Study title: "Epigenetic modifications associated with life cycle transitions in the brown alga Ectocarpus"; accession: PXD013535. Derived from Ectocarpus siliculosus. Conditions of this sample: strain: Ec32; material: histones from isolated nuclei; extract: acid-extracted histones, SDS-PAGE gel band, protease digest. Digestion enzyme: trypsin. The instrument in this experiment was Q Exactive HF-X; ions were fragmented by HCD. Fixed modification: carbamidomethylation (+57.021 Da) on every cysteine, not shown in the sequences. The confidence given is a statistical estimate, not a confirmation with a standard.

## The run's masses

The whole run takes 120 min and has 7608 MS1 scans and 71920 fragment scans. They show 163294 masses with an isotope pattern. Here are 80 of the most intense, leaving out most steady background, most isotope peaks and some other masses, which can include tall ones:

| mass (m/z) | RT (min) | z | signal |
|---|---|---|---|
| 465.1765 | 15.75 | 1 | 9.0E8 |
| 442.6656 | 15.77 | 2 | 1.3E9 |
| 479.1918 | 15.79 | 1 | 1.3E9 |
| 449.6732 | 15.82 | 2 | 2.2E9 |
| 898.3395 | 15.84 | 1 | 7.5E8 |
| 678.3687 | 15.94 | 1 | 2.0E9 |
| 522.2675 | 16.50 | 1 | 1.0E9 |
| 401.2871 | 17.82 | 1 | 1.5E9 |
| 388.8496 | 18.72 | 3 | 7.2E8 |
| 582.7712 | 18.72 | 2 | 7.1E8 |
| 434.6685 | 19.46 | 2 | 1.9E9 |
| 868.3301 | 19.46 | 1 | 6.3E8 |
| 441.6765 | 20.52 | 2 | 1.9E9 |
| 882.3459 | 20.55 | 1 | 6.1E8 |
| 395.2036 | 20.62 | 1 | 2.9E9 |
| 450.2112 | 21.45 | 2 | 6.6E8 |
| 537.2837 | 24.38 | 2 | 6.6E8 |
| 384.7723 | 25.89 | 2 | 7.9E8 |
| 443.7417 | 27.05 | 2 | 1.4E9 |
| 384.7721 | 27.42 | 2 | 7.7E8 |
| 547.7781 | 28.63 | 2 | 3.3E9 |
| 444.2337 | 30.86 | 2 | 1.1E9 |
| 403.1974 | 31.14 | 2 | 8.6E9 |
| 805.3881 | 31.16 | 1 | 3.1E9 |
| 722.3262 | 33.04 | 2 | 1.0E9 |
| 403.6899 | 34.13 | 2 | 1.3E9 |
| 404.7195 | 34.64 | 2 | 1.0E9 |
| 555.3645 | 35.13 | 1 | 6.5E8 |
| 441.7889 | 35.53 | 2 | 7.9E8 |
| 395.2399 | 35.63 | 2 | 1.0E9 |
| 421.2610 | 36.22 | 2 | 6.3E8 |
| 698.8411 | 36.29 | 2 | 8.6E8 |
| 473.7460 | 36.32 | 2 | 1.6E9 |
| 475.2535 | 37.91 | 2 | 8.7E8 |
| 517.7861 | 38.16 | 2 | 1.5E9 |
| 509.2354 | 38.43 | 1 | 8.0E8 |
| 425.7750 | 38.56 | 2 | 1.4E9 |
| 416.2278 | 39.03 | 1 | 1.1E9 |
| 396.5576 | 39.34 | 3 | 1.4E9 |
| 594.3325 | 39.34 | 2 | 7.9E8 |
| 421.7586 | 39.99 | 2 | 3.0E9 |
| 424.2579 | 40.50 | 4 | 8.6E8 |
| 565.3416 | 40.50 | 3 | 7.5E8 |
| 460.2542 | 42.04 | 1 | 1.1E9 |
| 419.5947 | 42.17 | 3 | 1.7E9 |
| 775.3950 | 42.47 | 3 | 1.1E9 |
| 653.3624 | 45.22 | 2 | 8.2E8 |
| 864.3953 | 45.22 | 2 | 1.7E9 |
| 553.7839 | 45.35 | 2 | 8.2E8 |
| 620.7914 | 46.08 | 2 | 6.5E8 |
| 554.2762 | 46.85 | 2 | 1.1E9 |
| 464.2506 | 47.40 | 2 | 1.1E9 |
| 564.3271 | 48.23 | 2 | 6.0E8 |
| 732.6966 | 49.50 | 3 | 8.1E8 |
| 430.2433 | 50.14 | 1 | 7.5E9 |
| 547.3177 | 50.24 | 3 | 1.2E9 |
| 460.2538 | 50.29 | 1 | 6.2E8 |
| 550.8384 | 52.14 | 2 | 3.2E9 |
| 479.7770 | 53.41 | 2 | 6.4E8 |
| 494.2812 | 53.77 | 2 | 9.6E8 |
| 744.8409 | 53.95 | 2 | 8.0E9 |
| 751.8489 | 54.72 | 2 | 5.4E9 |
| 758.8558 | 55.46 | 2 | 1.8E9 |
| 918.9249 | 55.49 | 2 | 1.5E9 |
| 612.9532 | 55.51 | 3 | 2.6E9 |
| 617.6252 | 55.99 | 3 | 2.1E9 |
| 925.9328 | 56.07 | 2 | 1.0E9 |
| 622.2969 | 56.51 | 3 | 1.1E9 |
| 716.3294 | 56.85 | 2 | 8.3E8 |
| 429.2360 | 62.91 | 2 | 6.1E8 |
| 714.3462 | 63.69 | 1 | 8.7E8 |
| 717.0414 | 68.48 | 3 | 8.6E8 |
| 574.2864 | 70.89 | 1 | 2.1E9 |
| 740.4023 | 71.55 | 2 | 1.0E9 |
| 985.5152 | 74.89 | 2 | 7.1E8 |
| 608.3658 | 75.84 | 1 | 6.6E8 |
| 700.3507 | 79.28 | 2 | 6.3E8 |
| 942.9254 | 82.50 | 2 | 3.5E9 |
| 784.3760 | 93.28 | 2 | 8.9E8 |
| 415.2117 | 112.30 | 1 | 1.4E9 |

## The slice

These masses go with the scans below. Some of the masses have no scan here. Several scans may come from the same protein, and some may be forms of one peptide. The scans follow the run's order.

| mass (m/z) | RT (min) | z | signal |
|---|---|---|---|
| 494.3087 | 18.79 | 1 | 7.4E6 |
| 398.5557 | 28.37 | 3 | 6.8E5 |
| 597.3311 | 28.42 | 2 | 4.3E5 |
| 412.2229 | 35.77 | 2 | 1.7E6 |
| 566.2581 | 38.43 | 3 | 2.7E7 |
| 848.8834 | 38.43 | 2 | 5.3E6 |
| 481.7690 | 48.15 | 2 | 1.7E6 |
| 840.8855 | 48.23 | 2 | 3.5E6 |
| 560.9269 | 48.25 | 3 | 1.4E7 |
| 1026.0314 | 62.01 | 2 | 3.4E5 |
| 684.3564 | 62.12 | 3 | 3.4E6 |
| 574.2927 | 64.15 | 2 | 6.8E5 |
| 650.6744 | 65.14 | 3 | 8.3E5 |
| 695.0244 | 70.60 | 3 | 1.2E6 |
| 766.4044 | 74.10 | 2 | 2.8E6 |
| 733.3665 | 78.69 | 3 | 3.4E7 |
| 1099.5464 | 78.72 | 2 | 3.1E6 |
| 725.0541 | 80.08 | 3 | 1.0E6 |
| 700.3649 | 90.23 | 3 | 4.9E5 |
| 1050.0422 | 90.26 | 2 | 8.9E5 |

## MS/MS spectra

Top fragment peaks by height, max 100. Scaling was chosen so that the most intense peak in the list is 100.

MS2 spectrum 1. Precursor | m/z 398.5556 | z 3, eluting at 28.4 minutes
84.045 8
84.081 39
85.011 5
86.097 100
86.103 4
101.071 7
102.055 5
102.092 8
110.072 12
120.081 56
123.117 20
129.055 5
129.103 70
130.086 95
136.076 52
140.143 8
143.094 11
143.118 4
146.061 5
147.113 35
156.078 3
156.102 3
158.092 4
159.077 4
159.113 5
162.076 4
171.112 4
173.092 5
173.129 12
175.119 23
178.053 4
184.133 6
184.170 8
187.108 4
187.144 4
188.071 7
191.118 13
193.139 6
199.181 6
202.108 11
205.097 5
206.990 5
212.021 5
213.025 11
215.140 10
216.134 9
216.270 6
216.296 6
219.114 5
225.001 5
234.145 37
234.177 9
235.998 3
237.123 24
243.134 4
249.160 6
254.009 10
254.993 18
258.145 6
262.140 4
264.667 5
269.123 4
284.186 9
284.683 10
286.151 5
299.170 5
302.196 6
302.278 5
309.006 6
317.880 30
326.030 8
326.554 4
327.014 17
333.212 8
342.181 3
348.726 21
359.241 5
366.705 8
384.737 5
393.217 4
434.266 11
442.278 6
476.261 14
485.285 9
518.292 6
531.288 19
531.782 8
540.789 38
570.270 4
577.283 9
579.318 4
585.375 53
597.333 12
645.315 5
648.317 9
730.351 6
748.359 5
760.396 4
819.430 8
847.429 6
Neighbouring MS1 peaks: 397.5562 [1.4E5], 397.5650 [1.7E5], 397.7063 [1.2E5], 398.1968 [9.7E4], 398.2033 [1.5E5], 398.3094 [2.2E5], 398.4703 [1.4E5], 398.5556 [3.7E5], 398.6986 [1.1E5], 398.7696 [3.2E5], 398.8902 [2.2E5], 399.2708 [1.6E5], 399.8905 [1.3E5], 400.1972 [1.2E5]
Suggested sequence: LERPTYTVSK (prob. 0.99)
Protein: SOUL heme-binding protein (Esi_0003_0023, D7FVU1)
Identified fragments: imm. L/I at 86.097, y1-NH3 at 130.086, y1-H2O at 129.103, imm. Y at 136.076, imm. K-NH3 at 84.081, y9++ at 540.789, y2 at 234.145, y1 at 147.113, y8++ at 476.261, b3-H2O++ at 191.118, b5 at 597.333, y4 at 434.266, a2 at 215.140, y2-H2O at 216.134, y9-H2O++ at 531.782, imm. E-H2O at 84.045, y3 at 333.212, imm. E at 102.055, b5++ at 299.170, b5-H2O at 579.318, b2 at 243.134, b6 at 760.396

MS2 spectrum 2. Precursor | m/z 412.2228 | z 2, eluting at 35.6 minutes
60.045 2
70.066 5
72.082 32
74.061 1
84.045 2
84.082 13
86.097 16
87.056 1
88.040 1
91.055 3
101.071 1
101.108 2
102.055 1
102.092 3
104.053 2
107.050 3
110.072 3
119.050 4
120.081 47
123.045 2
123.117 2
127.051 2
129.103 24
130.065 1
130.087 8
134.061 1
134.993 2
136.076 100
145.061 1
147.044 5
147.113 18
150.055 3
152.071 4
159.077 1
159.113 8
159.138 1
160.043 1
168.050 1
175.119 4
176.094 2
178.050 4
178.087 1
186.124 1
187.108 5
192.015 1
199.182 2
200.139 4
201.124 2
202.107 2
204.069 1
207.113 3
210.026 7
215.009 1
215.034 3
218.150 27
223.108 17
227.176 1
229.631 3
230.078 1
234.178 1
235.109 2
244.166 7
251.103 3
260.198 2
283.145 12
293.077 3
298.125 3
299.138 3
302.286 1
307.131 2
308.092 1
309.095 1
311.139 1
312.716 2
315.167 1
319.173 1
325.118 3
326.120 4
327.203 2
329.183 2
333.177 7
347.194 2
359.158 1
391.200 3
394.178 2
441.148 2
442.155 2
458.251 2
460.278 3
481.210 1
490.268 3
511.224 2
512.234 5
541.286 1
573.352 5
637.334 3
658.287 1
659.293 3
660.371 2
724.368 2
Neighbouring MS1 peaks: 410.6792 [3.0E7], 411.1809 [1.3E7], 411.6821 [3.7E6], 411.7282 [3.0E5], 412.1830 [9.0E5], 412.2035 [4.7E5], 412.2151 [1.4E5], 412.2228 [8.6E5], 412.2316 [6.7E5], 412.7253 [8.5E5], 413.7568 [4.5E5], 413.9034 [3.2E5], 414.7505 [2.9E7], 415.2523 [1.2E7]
Suggested sequence: VSFVM(+15.99)PK (prob. 0.99)
Protein: SOUL heme-binding protein (Esi_0003_0023, D7FVU1)
Identified fragments: imm. F at 120.081, imm. V at 72.082, y1-H2O at 129.103, y1 at 147.113, imm. K-NH3 at 84.082, a2 at 159.113, y1-NH3 at 130.087, y2 at 244.166, imm. P at 70.066, b2 at 187.108, y3 at 391.200, y5 at 637.334, y4 at 490.268, y6-CH4SO at 660.371, y6 at 724.368, imm. M at 104.053, int FVM(+15.99) at 394.178, imm. K at 101.108, imm. S at 60.045, y3-CH4SO at 327.203, int SFVM(+15.99) at 481.210, y5++ at 319.173

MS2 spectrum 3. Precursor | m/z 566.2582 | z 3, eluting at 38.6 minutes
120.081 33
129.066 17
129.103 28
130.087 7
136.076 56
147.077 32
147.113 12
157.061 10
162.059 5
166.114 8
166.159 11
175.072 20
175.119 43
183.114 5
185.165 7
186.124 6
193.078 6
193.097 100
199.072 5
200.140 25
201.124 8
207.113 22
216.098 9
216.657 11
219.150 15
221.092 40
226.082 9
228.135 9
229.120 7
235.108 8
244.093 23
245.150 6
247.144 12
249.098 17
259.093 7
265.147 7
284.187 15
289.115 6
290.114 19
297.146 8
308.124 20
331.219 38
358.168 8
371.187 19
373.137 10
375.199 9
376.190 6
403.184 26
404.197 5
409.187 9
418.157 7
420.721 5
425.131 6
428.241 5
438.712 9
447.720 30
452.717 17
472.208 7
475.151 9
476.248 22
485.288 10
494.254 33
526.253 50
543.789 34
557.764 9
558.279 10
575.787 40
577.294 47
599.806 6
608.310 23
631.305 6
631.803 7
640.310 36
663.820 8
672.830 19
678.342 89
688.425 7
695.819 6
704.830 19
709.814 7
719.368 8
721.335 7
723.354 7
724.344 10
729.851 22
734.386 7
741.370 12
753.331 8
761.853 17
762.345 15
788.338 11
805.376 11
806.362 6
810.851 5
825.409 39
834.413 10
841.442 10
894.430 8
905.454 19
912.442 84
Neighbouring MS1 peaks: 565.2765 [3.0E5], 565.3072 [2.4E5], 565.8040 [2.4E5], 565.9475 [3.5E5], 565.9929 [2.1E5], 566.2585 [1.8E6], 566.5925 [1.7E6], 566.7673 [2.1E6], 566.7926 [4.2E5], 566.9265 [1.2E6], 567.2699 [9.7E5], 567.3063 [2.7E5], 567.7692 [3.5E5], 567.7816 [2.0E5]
Suggested sequence: SSNEEVFVPDM(+15.99)DRR (prob. 0.99)
Protein: plastoquinol--plastocyanin reductase (PETC, D7FL45)
Identified fragments: y8++ at 526.253, y1 at 175.119, y9++ at 575.787, y2 at 331.219, y10++ at 640.310, y9-CH4SO++ at 543.789, imm. F at 120.081, y8-CH4SO++ at 494.254, a2 at 147.077, y6++ at 403.184, y10-CH4SO++ at 608.310, y12-CH4SO++ at 729.851, b2 at 175.072, y11-CH4SO++ at 672.830, y6-CH4SO++ at 371.187, y11++ at 704.830, y12++ at 761.853, y7++ at 452.717, y6-NH3 at 788.338, b2-H2O at 157.061, int NEE at 373.137, int PDM(+15.99)D at 475.151, y4++ at 297.146, y2++ at 166.114, y12-NH3++ at 753.331, b4 at 418.157, y10-NH3++ at 631.803, y4-CH4SO++ at 265.147, int NEEV at 472.208, y10-H2O++ at 631.305, int EVF at 376.190, y11-H2O++ at 695.819, b3 at 289.115, y3-H2O at 428.241, y7-CH4SO++ at 420.721

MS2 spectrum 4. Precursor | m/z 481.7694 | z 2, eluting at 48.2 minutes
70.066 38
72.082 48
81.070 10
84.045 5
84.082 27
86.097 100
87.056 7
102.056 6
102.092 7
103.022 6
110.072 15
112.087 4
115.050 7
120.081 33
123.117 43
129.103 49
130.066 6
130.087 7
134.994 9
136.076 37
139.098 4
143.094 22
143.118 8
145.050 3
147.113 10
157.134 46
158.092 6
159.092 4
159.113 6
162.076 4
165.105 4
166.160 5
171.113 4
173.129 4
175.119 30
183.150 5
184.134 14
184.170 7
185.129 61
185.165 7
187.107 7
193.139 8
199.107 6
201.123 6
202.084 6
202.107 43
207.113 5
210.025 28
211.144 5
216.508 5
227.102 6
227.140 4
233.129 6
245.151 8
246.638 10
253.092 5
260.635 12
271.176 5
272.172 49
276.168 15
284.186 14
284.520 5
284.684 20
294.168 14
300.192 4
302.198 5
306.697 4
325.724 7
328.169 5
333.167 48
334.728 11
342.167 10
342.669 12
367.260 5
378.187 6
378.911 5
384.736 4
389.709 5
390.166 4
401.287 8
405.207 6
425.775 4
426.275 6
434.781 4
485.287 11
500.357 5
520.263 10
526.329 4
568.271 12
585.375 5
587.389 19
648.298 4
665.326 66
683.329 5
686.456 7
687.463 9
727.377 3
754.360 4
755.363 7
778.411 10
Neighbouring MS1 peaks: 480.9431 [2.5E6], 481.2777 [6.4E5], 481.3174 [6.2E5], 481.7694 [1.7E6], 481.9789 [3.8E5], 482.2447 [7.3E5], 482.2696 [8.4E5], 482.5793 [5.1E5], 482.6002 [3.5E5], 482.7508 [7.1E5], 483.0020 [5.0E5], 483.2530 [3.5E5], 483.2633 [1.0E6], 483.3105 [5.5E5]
Suggested sequence: ALLPYETR (prob. 0.99)
Protein: Type-4 uracil-DNA glycosylase (Esi_0177_0041, D7FN93)
Identified fragments: imm. L/I at 86.097, y5 at 665.326, b2 at 185.129, y5++ at 333.167, a2 at 157.134, imm. P at 70.066, imm. Y at 136.076, y1 at 175.119, y2 at 276.168, y4 at 568.271, y6 at 778.411, imm. E at 102.056, y1-NH3 at 158.092, y3 at 405.207, y6++ at 389.709, imm. E-H2O at 84.045, imm. R-NH3 at 112.087, int PYE at 390.166, y5-NH3 at 648.298
Further peaks fit a co-eluting peptide: RHPEYAVSVLLR, charge 3, m/z 480.61; its peaks: b2 at 294.168, y3 at 401.287, y4 at 500.357, b4 at 520.263, y5 at 587.389, b5 at 683.329, y6 at 686.456, b6 at 754.360

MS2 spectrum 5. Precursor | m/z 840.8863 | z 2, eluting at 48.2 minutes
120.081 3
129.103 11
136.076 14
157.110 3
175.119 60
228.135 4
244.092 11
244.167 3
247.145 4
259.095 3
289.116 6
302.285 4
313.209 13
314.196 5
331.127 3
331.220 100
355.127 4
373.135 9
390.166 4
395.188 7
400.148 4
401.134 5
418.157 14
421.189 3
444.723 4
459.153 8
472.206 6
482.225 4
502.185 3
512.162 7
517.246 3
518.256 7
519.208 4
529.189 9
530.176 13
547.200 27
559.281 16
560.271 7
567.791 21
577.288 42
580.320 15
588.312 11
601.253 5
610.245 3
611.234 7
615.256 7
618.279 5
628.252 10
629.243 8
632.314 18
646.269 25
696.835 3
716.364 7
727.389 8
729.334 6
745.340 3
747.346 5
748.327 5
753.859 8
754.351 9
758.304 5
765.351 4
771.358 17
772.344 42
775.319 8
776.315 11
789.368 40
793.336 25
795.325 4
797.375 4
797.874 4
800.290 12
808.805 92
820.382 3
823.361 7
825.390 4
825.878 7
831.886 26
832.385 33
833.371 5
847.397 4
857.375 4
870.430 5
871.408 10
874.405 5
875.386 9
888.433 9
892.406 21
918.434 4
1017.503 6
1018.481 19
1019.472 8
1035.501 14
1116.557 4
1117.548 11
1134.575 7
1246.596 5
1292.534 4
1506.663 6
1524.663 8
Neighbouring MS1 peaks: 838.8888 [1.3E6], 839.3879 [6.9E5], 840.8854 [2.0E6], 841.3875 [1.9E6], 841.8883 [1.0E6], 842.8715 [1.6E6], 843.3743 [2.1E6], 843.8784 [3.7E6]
Compared with scan 3, this peptide measures about 15.99 Da lighter. Shared peaks include scan 3's b3, b4, y1 and y2. Shifted by that mass, divided by the ion's charge: that scan's y7++ to 444.723, y8++ to 518.256, y9++ to 567.791, y10++ to 632.314, y11++ to 696.835.
Suggested sequence: SSNEEVFVPDMDRR (prob. 0.99)
Protein: plastoquinol--plastocyanin reductase (PETC, D7FL45)
Identified fragments: y2 at 331.220, y1 at 175.119, y4 at 577.288, y6-NH3 at 772.344, y6 at 789.368, parent-H2O++ M+1 at 832.385, b5 at 547.200, parent-H2O++ at 831.886, b6 at 646.269, b7 at 793.336, y9++ at 567.791, b8 at 892.406, y8-NH3 at 1018.481, y10++ at 632.314, y6-H2O at 771.358, y4-H2O at 559.281, b4 at 418.157, y8 at 1035.501, y2-H2O at 313.209, b5-NH3 at 530.176, y9-NH3 at 1117.548, b7-NH3 at 776.315, int NE at 244.092, y7-NH3 at 871.408, b6-H2O at 628.252, b5-H2O at 529.189, y7 at 888.433, b8-NH3 at 875.386, int NEE at 373.135, y12++ at 753.859, b7-H2O at 775.319, b6-NH3 at 629.243, int PDMD at 459.153, y8++ at 518.256, y9 at 1134.575, int PDMDR at 615.256, y8-H2O at 1017.503, b3 at 289.116, int NEEV at 472.206, b13 at 1506.663, y2-NH3 at 314.196, y7-H2O at 870.430, b4-NH3 at 401.134, b8-H2O at 874.405, y10-NH3 at 1246.596, a5 at 519.208, a4 at 390.166, y13++ M+1 at 797.874, y13++ at 797.375, int VF at 247.145, y9-H2O at 1116.557, y7++ at 444.723, int NEE-H2O at 355.127, b4-H2O at 400.148, y11++ at 696.835, imm. F at 120.081, int EE at 259.095, y1-H2O at 157.110, int SNE at 331.127, y12-NH3++ at 745.340

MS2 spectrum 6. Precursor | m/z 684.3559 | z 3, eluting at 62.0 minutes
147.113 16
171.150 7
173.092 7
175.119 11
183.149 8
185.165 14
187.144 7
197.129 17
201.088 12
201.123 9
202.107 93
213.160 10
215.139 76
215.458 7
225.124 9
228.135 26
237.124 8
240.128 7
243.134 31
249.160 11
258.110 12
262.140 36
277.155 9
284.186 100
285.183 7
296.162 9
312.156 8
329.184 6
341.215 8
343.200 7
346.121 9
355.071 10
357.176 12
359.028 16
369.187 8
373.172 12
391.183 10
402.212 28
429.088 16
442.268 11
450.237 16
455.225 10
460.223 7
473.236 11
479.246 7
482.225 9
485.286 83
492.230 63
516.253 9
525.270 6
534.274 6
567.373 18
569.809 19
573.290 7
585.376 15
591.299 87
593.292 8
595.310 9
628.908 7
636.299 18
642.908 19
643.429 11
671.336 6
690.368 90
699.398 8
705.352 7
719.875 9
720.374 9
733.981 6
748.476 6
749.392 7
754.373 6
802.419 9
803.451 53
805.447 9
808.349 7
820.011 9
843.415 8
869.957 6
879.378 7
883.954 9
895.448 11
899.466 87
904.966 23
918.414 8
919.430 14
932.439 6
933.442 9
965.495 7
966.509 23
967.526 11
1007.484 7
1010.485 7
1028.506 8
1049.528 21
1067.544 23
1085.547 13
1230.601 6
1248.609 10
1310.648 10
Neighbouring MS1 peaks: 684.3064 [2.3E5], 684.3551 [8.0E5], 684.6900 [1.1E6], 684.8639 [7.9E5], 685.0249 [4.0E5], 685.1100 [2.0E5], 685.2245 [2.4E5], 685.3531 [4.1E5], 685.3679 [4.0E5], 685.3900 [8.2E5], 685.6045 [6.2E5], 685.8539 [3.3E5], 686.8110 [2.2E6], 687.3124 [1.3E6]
Suggested sequence: ELAEGIKGDATYLVVTEDK (prob. 0.99)
Protein: plastoquinol--plastocyanin reductase (PETC, D7FL45)
Identified fragments: y6 at 690.368, y5 at 591.299, a2 at 215.139, y4 at 492.230, y7 at 803.451, y2 at 262.140, b2 at 243.134, y8 at 966.509, y17++ at 904.966, y10++ at 569.809, y1 at 147.113, b11 at 1085.547, y3-H2O at 373.172, int AEG at 258.110, y12 at 1310.648, b12 at 1248.609, y3 at 391.183, b2-H2O at 225.124, y13++ M+1 at 720.374, b6-H2O at 595.310, y13++ at 719.875, b5-H2O at 482.225, b3-H2O at 296.162, int TED at 346.121, y5-H2O at 573.290, b12-H2O at 1230.601

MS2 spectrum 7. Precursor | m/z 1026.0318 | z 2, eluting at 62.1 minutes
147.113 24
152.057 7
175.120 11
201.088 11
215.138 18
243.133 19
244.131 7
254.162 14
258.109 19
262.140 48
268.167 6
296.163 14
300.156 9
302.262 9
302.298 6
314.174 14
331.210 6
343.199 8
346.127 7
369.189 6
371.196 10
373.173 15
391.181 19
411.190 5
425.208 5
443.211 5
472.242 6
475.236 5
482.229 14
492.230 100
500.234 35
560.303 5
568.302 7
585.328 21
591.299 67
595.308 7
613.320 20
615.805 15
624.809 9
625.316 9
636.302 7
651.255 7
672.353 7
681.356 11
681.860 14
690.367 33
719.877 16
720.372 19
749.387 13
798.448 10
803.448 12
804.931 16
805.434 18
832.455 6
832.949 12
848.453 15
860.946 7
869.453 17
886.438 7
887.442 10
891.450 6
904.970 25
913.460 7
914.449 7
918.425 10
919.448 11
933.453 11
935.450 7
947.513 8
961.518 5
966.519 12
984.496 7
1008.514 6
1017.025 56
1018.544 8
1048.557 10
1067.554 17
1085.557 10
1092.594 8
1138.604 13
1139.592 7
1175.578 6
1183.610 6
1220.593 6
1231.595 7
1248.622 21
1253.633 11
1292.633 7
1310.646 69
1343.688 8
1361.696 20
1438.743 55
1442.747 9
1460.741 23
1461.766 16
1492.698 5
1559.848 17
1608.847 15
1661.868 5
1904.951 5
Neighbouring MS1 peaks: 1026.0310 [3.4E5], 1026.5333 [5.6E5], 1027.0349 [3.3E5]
The same neutral mass as scan 6, at another charge and at about the same time. Recurring here: scan 6's y4, y5, y6, y7, y8, y12, y13++ and y17++.
Suggested sequence: ELAEGIKGDATYLVVTEDK (prob. 0.99)
Protein: plastoquinol--plastocyanin reductase (PETC, D7FL45)
Identified fragments: y4 at 492.230, y12 at 1310.646, y5 at 591.299, parent-H2O++ at 1017.025, y13 at 1438.743, y2 at 262.140, b5 at 500.234, y6 at 690.367, y17++ at 904.970, y1 at 147.113, b14 at 1460.741, a6 at 585.328, b12 at 1248.622, b6 at 613.320, b13 at 1361.696, b2 at 243.133, int AEG at 258.109, y3 at 391.181, y13++ M+1 at 720.372, a2 at 215.138, y15++ M+1 at 805.434, y16++ at 869.453, b15 at 1559.848, y9 at 1067.554, y15++ at 804.931, y13++ at 719.877, y3-H2O at 373.173, b12-H2O++ at 615.805, y15 at 1608.847, b3-H2O at 296.163, b3 at 314.174, b5-H2O at 482.229, b13++ M+1 at 681.860, y10 at 1138.604, y8 at 966.519, y7 at 803.448, b13++ at 681.356, int AE at 201.088, y11 at 1253.633, b8 at 798.448, int LAEG at 371.196, b11 at 1085.557, b14-H2O at 1442.747, b12++ M+1 at 625.316, b12++ at 624.809, int EGI at 300.156, b13-H2O at 1343.688, b6-H2O at 595.308, y16-NH3++ at 860.946, int TED at 346.127, y12-H2O at 1292.633, b9 at 913.460, b10 at 984.496, y2-H2O at 244.131, y6-H2O at 672.353, b12-NH3 at 1231.595, a5 at 472.242, y18++ at 961.518, b4 at 443.211, b4-H2O at 425.208, b18 at 1904.951

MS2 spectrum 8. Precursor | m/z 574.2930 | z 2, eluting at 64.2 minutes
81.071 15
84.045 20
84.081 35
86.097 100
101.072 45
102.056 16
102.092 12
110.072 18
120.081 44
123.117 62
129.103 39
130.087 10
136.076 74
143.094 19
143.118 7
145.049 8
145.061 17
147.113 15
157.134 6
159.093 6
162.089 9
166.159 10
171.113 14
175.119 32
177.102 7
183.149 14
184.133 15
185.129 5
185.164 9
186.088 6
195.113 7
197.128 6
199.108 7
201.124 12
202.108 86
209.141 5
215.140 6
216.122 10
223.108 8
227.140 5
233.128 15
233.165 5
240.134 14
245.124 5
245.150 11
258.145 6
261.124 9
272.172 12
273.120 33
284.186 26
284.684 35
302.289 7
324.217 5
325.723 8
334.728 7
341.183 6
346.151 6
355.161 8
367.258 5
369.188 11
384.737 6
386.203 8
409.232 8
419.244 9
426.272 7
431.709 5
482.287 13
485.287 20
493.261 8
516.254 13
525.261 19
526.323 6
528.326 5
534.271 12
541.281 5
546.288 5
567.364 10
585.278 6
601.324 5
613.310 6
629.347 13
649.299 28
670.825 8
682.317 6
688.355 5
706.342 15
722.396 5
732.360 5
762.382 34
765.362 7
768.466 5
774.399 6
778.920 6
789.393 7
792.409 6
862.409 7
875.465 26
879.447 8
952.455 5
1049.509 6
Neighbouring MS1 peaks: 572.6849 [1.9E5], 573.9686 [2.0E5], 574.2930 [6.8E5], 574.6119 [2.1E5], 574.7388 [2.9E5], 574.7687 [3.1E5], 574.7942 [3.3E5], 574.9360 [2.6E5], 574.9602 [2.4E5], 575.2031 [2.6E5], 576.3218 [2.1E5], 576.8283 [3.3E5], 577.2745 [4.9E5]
Suggested sequence: SGQLLDDMLR (prob. 0.99)
Protein: Type-4 uracil-DNA glycosylase (Esi_0177_0041, D7FN93)
Identified fragments: imm. L/I at 86.097, imm. Q at 101.072, y6 at 762.382, b3 at 273.120, y1 at 175.119, y5 at 649.299, y7 at 875.465, imm. Q-NH3 at 84.045, b2 at 145.061, y4 at 534.271, y3 at 419.244, y8-H2O++ at 493.261, b4 at 386.203, a3 at 245.124

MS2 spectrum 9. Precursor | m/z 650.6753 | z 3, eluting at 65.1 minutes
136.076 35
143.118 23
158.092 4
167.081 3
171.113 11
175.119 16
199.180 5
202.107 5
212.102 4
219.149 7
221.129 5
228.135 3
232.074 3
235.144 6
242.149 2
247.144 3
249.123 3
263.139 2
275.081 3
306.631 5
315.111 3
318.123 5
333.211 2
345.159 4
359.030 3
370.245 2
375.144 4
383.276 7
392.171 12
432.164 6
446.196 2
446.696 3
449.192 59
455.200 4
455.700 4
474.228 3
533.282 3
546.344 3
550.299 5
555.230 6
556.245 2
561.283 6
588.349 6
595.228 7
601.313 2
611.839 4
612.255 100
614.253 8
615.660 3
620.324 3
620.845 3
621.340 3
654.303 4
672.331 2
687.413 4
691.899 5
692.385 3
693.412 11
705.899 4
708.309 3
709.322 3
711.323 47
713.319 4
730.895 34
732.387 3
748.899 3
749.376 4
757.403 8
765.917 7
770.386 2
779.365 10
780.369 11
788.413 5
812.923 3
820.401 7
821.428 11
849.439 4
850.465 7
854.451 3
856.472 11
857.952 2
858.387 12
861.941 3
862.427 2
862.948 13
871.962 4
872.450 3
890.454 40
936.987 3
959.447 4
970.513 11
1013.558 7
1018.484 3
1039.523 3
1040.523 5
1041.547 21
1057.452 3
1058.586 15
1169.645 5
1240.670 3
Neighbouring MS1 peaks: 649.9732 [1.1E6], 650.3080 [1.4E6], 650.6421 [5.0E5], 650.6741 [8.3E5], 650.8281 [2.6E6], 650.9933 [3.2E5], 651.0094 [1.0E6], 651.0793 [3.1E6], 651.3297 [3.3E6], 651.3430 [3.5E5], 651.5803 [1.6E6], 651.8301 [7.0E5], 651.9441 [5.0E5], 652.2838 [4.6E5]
Suggested sequence: AVGFDPEREVYVSNIVR (prob. 0.99)
Protein: Type-4 uracil-DNA glycosylase (Esi_0177_0041, D7FN93)
Identified fragments: y15++ at 890.454, imm. Y at 136.076, y12++ at 730.895, a2 at 143.118, y1 at 175.119, b2 at 171.113, y5 at 588.349, y13++ at 788.413, y6 at 687.413, y1-NH3 at 158.092, y14++ at 861.941, b3 at 228.135, y3-NH3 at 370.245
Further peaks fit a co-eluting peptide: RGM(+15.99)SIM(+15.99)NSFINDVFER, charge 3, m/z 649.97; its peaks: y4 at 550.299, b5 at 561.283, y6 at 779.365, y8 at 1039.523

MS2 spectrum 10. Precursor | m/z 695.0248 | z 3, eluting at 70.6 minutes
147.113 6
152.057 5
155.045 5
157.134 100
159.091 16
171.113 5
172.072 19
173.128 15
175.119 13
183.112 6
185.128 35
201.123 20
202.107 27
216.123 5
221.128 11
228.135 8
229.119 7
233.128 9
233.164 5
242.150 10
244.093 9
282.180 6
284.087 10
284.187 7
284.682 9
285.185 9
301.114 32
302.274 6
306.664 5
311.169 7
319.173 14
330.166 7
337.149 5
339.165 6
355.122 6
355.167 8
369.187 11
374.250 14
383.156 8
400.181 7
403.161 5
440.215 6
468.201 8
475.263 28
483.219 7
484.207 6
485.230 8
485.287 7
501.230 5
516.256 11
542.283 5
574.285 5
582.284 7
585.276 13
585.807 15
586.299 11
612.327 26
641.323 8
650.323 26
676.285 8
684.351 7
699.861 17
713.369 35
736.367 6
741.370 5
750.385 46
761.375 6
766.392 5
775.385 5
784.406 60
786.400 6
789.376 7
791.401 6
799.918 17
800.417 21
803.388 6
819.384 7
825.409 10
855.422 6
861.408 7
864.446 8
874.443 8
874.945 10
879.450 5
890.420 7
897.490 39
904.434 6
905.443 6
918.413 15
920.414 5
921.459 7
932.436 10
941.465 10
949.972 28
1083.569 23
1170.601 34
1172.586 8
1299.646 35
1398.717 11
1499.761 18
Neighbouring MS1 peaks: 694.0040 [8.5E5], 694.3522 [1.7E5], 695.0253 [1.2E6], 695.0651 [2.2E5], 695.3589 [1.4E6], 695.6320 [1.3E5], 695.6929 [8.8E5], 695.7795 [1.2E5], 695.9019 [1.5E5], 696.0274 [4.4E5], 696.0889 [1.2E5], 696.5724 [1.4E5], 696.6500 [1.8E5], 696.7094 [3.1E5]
Suggested sequence: AIGNEVTVESWLATHGVGSR (prob. 0.99)
Protein: plastoquinol--plastocyanin reductase (PETC, D7FL45)
Identified fragments: a2 at 157.134, y14++ at 750.385, y9 at 897.490, y7 at 713.369, b12 at 1299.646, b2 at 185.128, y11 at 1170.601, int GNE at 301.114, y18++ at 949.972, y5 at 475.263, y12++ at 650.323, y6 at 612.327, y10 at 1083.569, y15++ M+1 at 800.417, int VT at 201.123, int GN at 172.072, y14 at 1499.761, y15++ at 799.918, y13++ at 699.861, imm. W at 159.091, y11++ at 585.807, int VT-CO at 173.128, y3 at 319.173, y1 at 175.119, y13 at 1398.717, y18-NH3++ at 941.465, b17-NH3++ M+1 at 874.945, b3 at 242.150, int NE at 244.093, y16++ at 864.446, y12-H2O++ at 641.323, b5 at 485.230, b17-NH3++ at 874.443, int GNEV at 400.181, int EVT at 330.166, int EV at 229.119, y17++ at 921.459, y15-NH3++ at 791.401, int VT-H2O at 183.112, b4-NH3 at 339.165, y14-H2O++ at 741.370, y8-H2O at 766.392, y6++ at 306.664, int IG at 171.113, y10++ at 542.283, int ESW at 403.161

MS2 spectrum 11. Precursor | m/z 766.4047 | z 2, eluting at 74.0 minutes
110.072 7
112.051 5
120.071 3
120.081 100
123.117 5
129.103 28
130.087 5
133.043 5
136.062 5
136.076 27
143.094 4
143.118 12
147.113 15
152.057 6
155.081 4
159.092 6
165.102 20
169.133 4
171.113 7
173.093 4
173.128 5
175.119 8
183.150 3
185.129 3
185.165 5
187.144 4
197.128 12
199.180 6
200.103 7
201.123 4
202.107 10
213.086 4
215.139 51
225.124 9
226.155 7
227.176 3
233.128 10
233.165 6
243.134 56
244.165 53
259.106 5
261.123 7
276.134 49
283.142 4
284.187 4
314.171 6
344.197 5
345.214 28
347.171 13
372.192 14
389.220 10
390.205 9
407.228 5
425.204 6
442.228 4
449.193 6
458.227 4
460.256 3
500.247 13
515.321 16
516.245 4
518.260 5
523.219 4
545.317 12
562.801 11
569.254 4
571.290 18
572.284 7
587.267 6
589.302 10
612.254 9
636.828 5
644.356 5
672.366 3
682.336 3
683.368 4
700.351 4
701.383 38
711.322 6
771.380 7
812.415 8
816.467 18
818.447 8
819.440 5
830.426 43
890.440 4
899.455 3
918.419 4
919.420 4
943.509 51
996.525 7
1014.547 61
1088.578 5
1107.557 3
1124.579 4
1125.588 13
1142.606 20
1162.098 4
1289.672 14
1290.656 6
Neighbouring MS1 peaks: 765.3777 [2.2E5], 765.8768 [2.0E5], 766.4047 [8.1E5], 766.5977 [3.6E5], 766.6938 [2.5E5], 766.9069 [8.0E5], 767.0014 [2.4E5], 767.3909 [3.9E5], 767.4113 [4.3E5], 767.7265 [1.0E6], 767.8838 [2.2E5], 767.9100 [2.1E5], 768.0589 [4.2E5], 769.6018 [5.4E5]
Suggested sequence: ELFQALEGEGLTPK (prob. 0.99)
Protein: SOUL heme-binding protein (Esi_0003_0023, D7FVU1)
Identified fragments: imm. F at 120.081, y10 at 1014.547, b2 at 243.134, y2 at 244.165, y9 at 943.509, a2 at 215.139, int FQ at 276.134, y8 at 830.426, y7 at 701.383, y1-H2O at 129.103, y3 at 345.214, y11 at 1142.606, b5-H2O at 571.290, y5 at 515.321, y1 at 147.113, y12 at 1289.672, b3-H2O at 372.192, int FQA at 347.171, b4-H2O at 500.247, y11-NH3 at 1125.588, int GL-CO at 143.118, y11-H2O++ at 562.801, int LFQ at 389.220, b5 at 589.302, b2-H2O at 225.124, b3 at 390.205, y8-H2O at 812.415, int QA at 200.103, y2-H2O at 226.155, int GL at 171.113, int ALE at 314.171, y1-NH3 at 130.087, y12-NH3++ at 636.828, b4 at 518.260, y6 at 644.356, y7-H2O at 683.368, int QALE at 442.228, int LFQA at 460.256, int AL at 185.129

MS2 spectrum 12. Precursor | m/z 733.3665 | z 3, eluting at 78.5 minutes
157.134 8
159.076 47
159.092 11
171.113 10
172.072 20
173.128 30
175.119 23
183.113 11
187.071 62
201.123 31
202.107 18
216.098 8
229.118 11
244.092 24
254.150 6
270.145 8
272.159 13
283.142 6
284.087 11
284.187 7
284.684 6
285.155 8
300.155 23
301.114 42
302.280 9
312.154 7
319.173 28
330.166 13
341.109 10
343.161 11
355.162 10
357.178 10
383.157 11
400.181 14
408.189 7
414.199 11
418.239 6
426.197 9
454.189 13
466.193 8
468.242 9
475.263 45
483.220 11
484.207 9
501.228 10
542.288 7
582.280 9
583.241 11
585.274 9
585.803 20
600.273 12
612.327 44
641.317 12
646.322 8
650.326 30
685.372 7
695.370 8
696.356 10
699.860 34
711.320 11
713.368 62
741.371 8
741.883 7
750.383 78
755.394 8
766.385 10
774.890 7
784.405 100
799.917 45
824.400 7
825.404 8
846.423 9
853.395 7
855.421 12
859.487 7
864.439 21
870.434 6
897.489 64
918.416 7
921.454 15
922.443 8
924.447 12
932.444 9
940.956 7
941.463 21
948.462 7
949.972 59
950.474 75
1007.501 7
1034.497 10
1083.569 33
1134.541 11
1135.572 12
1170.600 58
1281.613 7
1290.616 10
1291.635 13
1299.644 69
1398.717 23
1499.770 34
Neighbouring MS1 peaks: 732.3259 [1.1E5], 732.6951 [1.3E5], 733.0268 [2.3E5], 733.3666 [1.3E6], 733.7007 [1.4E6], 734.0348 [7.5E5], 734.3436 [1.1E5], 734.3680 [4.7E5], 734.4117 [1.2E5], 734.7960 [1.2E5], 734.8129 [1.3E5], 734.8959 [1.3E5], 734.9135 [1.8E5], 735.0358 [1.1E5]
Relative to scan 10, this peptide measures about 115.03 Da heavier. The peaks in common include scan 10's y13, y13++, y14, y14++, y15++, y16++, y17++ and y18++. Moved by the same mass: scan 10's b2 to 300.155 (b3 here), b3 to 357.178 (b4 here).
Suggested sequence: DAIGNEVTVESWLATHGVGSR (prob. 0.99)
Protein: plastoquinol--plastocyanin reductase (PETC, D7FL45)
Identified fragments: y8 at 784.405, y14++ at 750.383, y18++ M+1 at 950.474, y12 at 1299.644, y9 at 897.489, y7 at 713.368, b2 at 187.071, y18++ at 949.972, y11 at 1170.600, a2 at 159.076, y15++ at 799.917, y5 at 475.263, y6 at 612.327, int GNE at 301.114, y14 at 1499.770, y13++ at 699.860, y10 at 1083.569, int VT at 201.123, y12++ at 650.326, int VT-CO at 173.128, y3 at 319.173, int NE at 244.092, b3 at 300.155, y13 at 1398.717, y1 at 175.119, y18-NH3++ at 941.463, y16++ at 864.439, y11++ at 585.803, int GN at 172.072, y17++ at 921.454, int GNEV at 400.181, b5-NH3 at 454.189, int EVT at 330.166, a3 at 272.159, y12-H2O++ at 641.317, b6-NH3 at 583.241, int NEV at 343.161, int VT-H2O at 183.113, int EV at 229.118, imm. W at 159.092, int IGNE at 414.199, b4 at 357.178, int IG at 171.113, int IGN at 285.155, int NE-CO at 216.098, y10++ at 542.288, int EVT-H2O at 312.154, y4 at 418.239

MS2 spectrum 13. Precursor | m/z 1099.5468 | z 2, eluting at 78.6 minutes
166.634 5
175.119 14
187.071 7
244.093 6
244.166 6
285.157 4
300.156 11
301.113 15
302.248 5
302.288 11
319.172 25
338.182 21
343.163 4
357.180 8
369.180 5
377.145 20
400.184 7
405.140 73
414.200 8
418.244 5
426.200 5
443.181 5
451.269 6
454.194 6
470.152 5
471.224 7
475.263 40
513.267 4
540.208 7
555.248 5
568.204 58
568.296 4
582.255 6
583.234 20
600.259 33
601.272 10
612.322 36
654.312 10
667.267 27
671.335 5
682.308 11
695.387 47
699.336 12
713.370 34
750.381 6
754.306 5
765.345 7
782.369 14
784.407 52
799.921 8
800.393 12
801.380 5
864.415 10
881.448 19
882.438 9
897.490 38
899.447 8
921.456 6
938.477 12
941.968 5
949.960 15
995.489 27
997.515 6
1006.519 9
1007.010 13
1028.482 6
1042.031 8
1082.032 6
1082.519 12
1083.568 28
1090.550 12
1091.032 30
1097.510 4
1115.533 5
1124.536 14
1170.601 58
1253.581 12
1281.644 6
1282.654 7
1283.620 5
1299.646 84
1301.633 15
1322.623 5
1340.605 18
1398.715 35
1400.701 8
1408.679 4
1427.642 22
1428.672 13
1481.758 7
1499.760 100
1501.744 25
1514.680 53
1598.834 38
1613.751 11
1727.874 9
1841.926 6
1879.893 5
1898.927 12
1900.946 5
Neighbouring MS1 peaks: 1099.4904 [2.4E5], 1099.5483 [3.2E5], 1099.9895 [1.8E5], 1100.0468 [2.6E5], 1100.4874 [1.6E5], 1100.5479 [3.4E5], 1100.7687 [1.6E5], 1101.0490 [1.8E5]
Same neutral mass as scan 12, in a different charge state and at about the same time. Shared peaks include that scan's y11, y12, y13, y14, y14++, y15++, y17++ and y18++.
Suggested sequence: DAIGNEVTVESWLATHGVGSR (prob. 0.99)
Protein: plastoquinol--plastocyanin reductase (PETC, D7FL45)
Identified fragments: y14 at 1499.760, y12 at 1299.646, y11 at 1170.601, y8 at 784.407, y5 at 475.263, y15 at 1598.834, y9 at 897.490, y6 at 612.322, y13 at 1398.715, y7 at 713.370, b6 at 600.259, parent-NH3++ at 1091.032, y10 at 1083.568, y3 at 319.172, b6-NH3 at 583.234, b9-H2O at 881.448, y18++ at 949.960, int GNE at 301.113, y1 at 175.119, b8-H2O at 782.369, b7 at 699.336, y18 at 1898.927, parent-H2O++ at 1090.550, b7-NH3 at 682.308, b3 at 300.156, y16 at 1727.874, y19++ at 1006.519, y20++ at 1042.031, y15++ at 799.921, int IGNE at 414.200, b9 at 899.447, b4 at 357.180, y14-H2O at 1481.758, y12-H2O M+1 at 1282.654, b5 at 471.224, int GNEV at 400.184, b2 at 187.071, b6-H2O at 582.255, y14++ at 750.381, y17++ at 921.456, b10 at 1028.482, b5-NH3 at 454.194, y19-H2O++ at 997.515, int NE at 244.093, y12-H2O at 1281.644, y17 at 1841.926, b11 at 1115.533, a7 at 671.335, b18 at 1879.893, y4 at 418.244, b11-H2O at 1097.510, int IGN at 285.157, int NEV at 343.163

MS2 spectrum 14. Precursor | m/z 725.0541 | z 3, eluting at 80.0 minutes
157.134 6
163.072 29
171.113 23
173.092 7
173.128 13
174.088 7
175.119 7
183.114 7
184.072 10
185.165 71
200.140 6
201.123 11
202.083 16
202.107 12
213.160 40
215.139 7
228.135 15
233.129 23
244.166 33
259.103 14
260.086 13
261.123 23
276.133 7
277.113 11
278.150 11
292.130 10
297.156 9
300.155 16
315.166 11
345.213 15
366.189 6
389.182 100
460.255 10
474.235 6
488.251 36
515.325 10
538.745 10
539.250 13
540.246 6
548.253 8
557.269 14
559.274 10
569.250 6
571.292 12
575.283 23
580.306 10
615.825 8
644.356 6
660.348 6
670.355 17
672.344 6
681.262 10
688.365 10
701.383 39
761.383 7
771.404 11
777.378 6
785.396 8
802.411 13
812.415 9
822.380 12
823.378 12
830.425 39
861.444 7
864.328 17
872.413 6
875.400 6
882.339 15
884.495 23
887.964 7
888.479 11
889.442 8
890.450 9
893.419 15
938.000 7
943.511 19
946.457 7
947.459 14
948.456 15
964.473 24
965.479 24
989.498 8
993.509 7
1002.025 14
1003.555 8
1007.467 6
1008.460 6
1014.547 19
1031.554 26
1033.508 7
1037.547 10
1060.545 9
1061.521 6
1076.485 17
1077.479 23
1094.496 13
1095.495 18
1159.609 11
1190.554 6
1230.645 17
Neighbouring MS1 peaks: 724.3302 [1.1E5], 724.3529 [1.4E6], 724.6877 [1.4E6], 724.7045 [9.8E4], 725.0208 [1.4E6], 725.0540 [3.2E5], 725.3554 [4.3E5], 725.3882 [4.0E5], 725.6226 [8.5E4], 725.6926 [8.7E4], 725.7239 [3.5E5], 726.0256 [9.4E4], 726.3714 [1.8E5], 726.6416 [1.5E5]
Relative to scan 11, the neutral mass is about 641.35 Da heavier. The peaks in common include scan 11's y2, y3, y5, y6, y7, y8, y9 and y10. Shifted by that mass: that scan's b2 to 884.495 (b8 here), b3 to 1031.554 (b9 here), b4 to 1159.609 (b10 here), b5 to 1230.645 (b11 here).
Suggested sequence: VAEVSRELFQALEGEGLTPK (prob. 0.99)
Protein: SOUL heme-binding protein (Esi_0003_0023, D7FVU1)
Identified fragments: y8 at 830.425, y7 at 701.383, y2 at 244.166, b9 at 1031.554, b8 at 884.495, b2 at 171.113, y9 at 943.511, y10 at 1014.547, b11 at 1230.645, b3 at 300.155, y3 at 345.213, y18++ at 1002.025, b7 at 771.404, b10 at 1159.609, int LFQA at 460.255, b10++ at 580.306, y19++ at 1037.547, y5 at 515.325, y8-H2O at 812.415, b11++ at 615.825, a9 at 1003.555, y18-NH3++ at 993.509, y16++ at 887.964, y6 at 644.356

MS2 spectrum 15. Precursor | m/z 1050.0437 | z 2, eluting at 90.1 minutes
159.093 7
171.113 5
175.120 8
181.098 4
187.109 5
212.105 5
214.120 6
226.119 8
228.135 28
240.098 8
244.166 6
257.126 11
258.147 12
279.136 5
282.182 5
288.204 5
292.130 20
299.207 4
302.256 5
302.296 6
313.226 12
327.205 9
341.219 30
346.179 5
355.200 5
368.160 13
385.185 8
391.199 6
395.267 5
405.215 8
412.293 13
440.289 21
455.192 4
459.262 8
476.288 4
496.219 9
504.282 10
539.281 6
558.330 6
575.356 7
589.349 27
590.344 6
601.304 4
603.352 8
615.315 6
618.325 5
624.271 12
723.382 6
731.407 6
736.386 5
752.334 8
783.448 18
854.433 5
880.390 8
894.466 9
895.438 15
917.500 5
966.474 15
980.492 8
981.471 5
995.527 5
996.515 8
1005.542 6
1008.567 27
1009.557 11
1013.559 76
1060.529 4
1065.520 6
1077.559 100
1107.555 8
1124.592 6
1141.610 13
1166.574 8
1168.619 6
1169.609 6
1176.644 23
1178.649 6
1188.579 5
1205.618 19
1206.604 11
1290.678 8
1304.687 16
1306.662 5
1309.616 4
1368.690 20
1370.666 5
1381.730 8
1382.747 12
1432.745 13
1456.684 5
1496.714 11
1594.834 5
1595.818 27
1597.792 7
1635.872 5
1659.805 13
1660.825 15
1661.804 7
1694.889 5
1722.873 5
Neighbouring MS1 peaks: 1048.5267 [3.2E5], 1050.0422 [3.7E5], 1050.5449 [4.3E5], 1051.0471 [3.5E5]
Suggested sequence: GGLLVYQYQPPFM(+15.99)PGFLR (prob. 0.99)
Protein: SOUL heme-binding protein (Esi_0003_0023, D7FVU1)
Identified fragments: y9 at 1077.559, y9-CH4SO at 1013.559, b4 at 341.219, b3 at 228.135, y5 at 589.349, b5 at 440.289, y11 at 1368.690, y10 at 1205.618, y11-CH4SO at 1304.687, y13 at 1659.805, a5 at 412.293, y12-CH4SO at 1432.745, a4 at 313.226, int LVYQ at 504.282, b8 at 894.466, y1 at 175.120, y8 at 980.492, b6 at 603.352, a6 at 575.356, b7 at 731.407, y9++ at 539.281, int VYQ at 391.199, y2 at 288.204, y6 at 736.386, y10-NH3 at 1188.579, int YQY at 455.192, y9-NH3 at 1060.529

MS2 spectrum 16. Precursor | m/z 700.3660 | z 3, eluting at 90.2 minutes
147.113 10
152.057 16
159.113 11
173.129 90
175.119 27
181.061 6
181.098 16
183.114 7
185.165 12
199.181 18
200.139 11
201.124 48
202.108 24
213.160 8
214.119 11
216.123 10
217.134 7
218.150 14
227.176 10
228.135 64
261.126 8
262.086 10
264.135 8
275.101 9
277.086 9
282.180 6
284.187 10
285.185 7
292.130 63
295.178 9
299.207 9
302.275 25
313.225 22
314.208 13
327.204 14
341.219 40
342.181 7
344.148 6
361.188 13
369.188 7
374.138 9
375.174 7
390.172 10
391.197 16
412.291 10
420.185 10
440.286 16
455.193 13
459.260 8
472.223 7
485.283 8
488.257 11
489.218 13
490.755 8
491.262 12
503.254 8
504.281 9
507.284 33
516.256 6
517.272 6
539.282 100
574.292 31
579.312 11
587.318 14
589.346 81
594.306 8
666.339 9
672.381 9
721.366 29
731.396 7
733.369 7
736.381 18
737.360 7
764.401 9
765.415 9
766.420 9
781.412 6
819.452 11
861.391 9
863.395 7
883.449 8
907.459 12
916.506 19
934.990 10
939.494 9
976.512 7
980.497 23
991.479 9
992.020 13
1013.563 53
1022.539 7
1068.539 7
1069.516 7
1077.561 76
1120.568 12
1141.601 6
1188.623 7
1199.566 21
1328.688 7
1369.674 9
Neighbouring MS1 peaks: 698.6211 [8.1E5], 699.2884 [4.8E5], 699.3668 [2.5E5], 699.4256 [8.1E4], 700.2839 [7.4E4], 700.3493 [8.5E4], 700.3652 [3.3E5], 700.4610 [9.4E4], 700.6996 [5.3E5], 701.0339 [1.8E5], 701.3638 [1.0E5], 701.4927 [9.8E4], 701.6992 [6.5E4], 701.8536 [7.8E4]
Same neutral mass as scan 15, in a different charge state and at about the same time. Shared peaks include scan 15's b4, b5, y1, y5, y6, y8, y9 and y9++.
Suggested sequence: GGLLVYQYQPPFM(+15.99)PGFLR (prob. 0.99)
Protein: SOUL heme-binding protein (Esi_0003_0023, D7FVU1)
Identified fragments: y9++ at 539.282, y5 at 589.346, y9 at 1077.561, b3 at 228.135, y9-CH4SO at 1013.563, b4 at 341.219, y9-CH4SO++ at 507.284, y1 at 175.119, y8 at 980.497, a4 at 313.225, y8-CH4SO at 916.506, y6 at 736.381, int VYQ at 391.197, b5 at 440.286, int YQY at 455.193, int PPFM(+15.99) at 489.218, a3 at 200.139, y7-CH4SO at 819.452, a5 at 412.291, int QYQ at 420.185, y5++ at 295.178, y6-CH4SO at 672.381, int LVYQ at 504.281, y8++ at 490.755, y7 at 883.449, b9 at 1022.539, int PPF at 342.181

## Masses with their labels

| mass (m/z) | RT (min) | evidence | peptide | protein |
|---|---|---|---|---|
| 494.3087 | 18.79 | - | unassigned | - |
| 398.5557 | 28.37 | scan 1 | LERPTYTVSK | SOUL heme-binding protein (D7FVU1) |
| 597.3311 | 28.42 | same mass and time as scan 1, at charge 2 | LERPTYTVSK | SOUL heme-binding protein (D7FVU1) |
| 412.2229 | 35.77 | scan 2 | VSFVM(+15.99)PK | SOUL heme-binding protein (D7FVU1) |
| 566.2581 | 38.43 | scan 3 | SSNEEVFVPDM(+15.99)DRR | PETC |
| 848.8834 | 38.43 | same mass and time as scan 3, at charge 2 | SSNEEVFVPDM(+15.99)DRR | PETC |
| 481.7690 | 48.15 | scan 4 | ALLPYETR | Type-4 uracil-DNA glycosylase (D7FN93) |
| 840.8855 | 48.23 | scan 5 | SSNEEVFVPDMDRR | PETC |
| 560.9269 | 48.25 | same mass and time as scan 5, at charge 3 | SSNEEVFVPDMDRR | PETC |
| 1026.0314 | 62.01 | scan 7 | ELAEGIKGDATYLVVTEDK | PETC |
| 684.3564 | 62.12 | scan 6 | ELAEGIKGDATYLVVTEDK | PETC |
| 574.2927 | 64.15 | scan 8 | SGQLLDDMLR | Type-4 uracil-DNA glycosylase (D7FN93) |
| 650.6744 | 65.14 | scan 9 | AVGFDPEREVYVSNIVR | Type-4 uracil-DNA glycosylase (D7FN93) |
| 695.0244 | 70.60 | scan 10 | AIGNEVTVESWLATHGVGSR | PETC |
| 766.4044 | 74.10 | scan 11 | ELFQALEGEGLTPK | SOUL heme-binding protein (D7FVU1) |
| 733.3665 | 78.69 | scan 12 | DAIGNEVTVESWLATHGVGSR | PETC |
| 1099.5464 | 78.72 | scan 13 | DAIGNEVTVESWLATHGVGSR | PETC |
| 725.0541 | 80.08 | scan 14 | VAEVSRELFQALEGEGLTPK | SOUL heme-binding protein (D7FVU1) |
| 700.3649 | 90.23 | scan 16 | GGLLVYQYQPPFM(+15.99)PGFLR | SOUL heme-binding protein (D7FVU1) |
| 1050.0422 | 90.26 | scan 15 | GGLLVYQYQPPFM(+15.99)PGFLR | SOUL heme-binding protein (D7FVU1) |

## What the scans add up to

- Scans 1, 2, 11, 14, 15 and 16: 5 peptides of SOUL heme-binding protein (Esi_0003_0023, D7FVU1). These scans cover residues 40-49, 148-154 and 194-231 of its 239 residues.
- Scans 3, 5, 6, 7, 10, 12 and 13: 4 peptides of plastoquinol--plastocyanin reductase (PETC, D7FL45). These scans cover residues 49-62 and 104-143 of its 224 residues.
- Scans 4, 8 and 9: 3 peptides of Type-4 uracil-DNA glycosylase (Esi_0177_0041, D7FN93). These scans cover residues 194-220 and 263-270 of its 342 residues.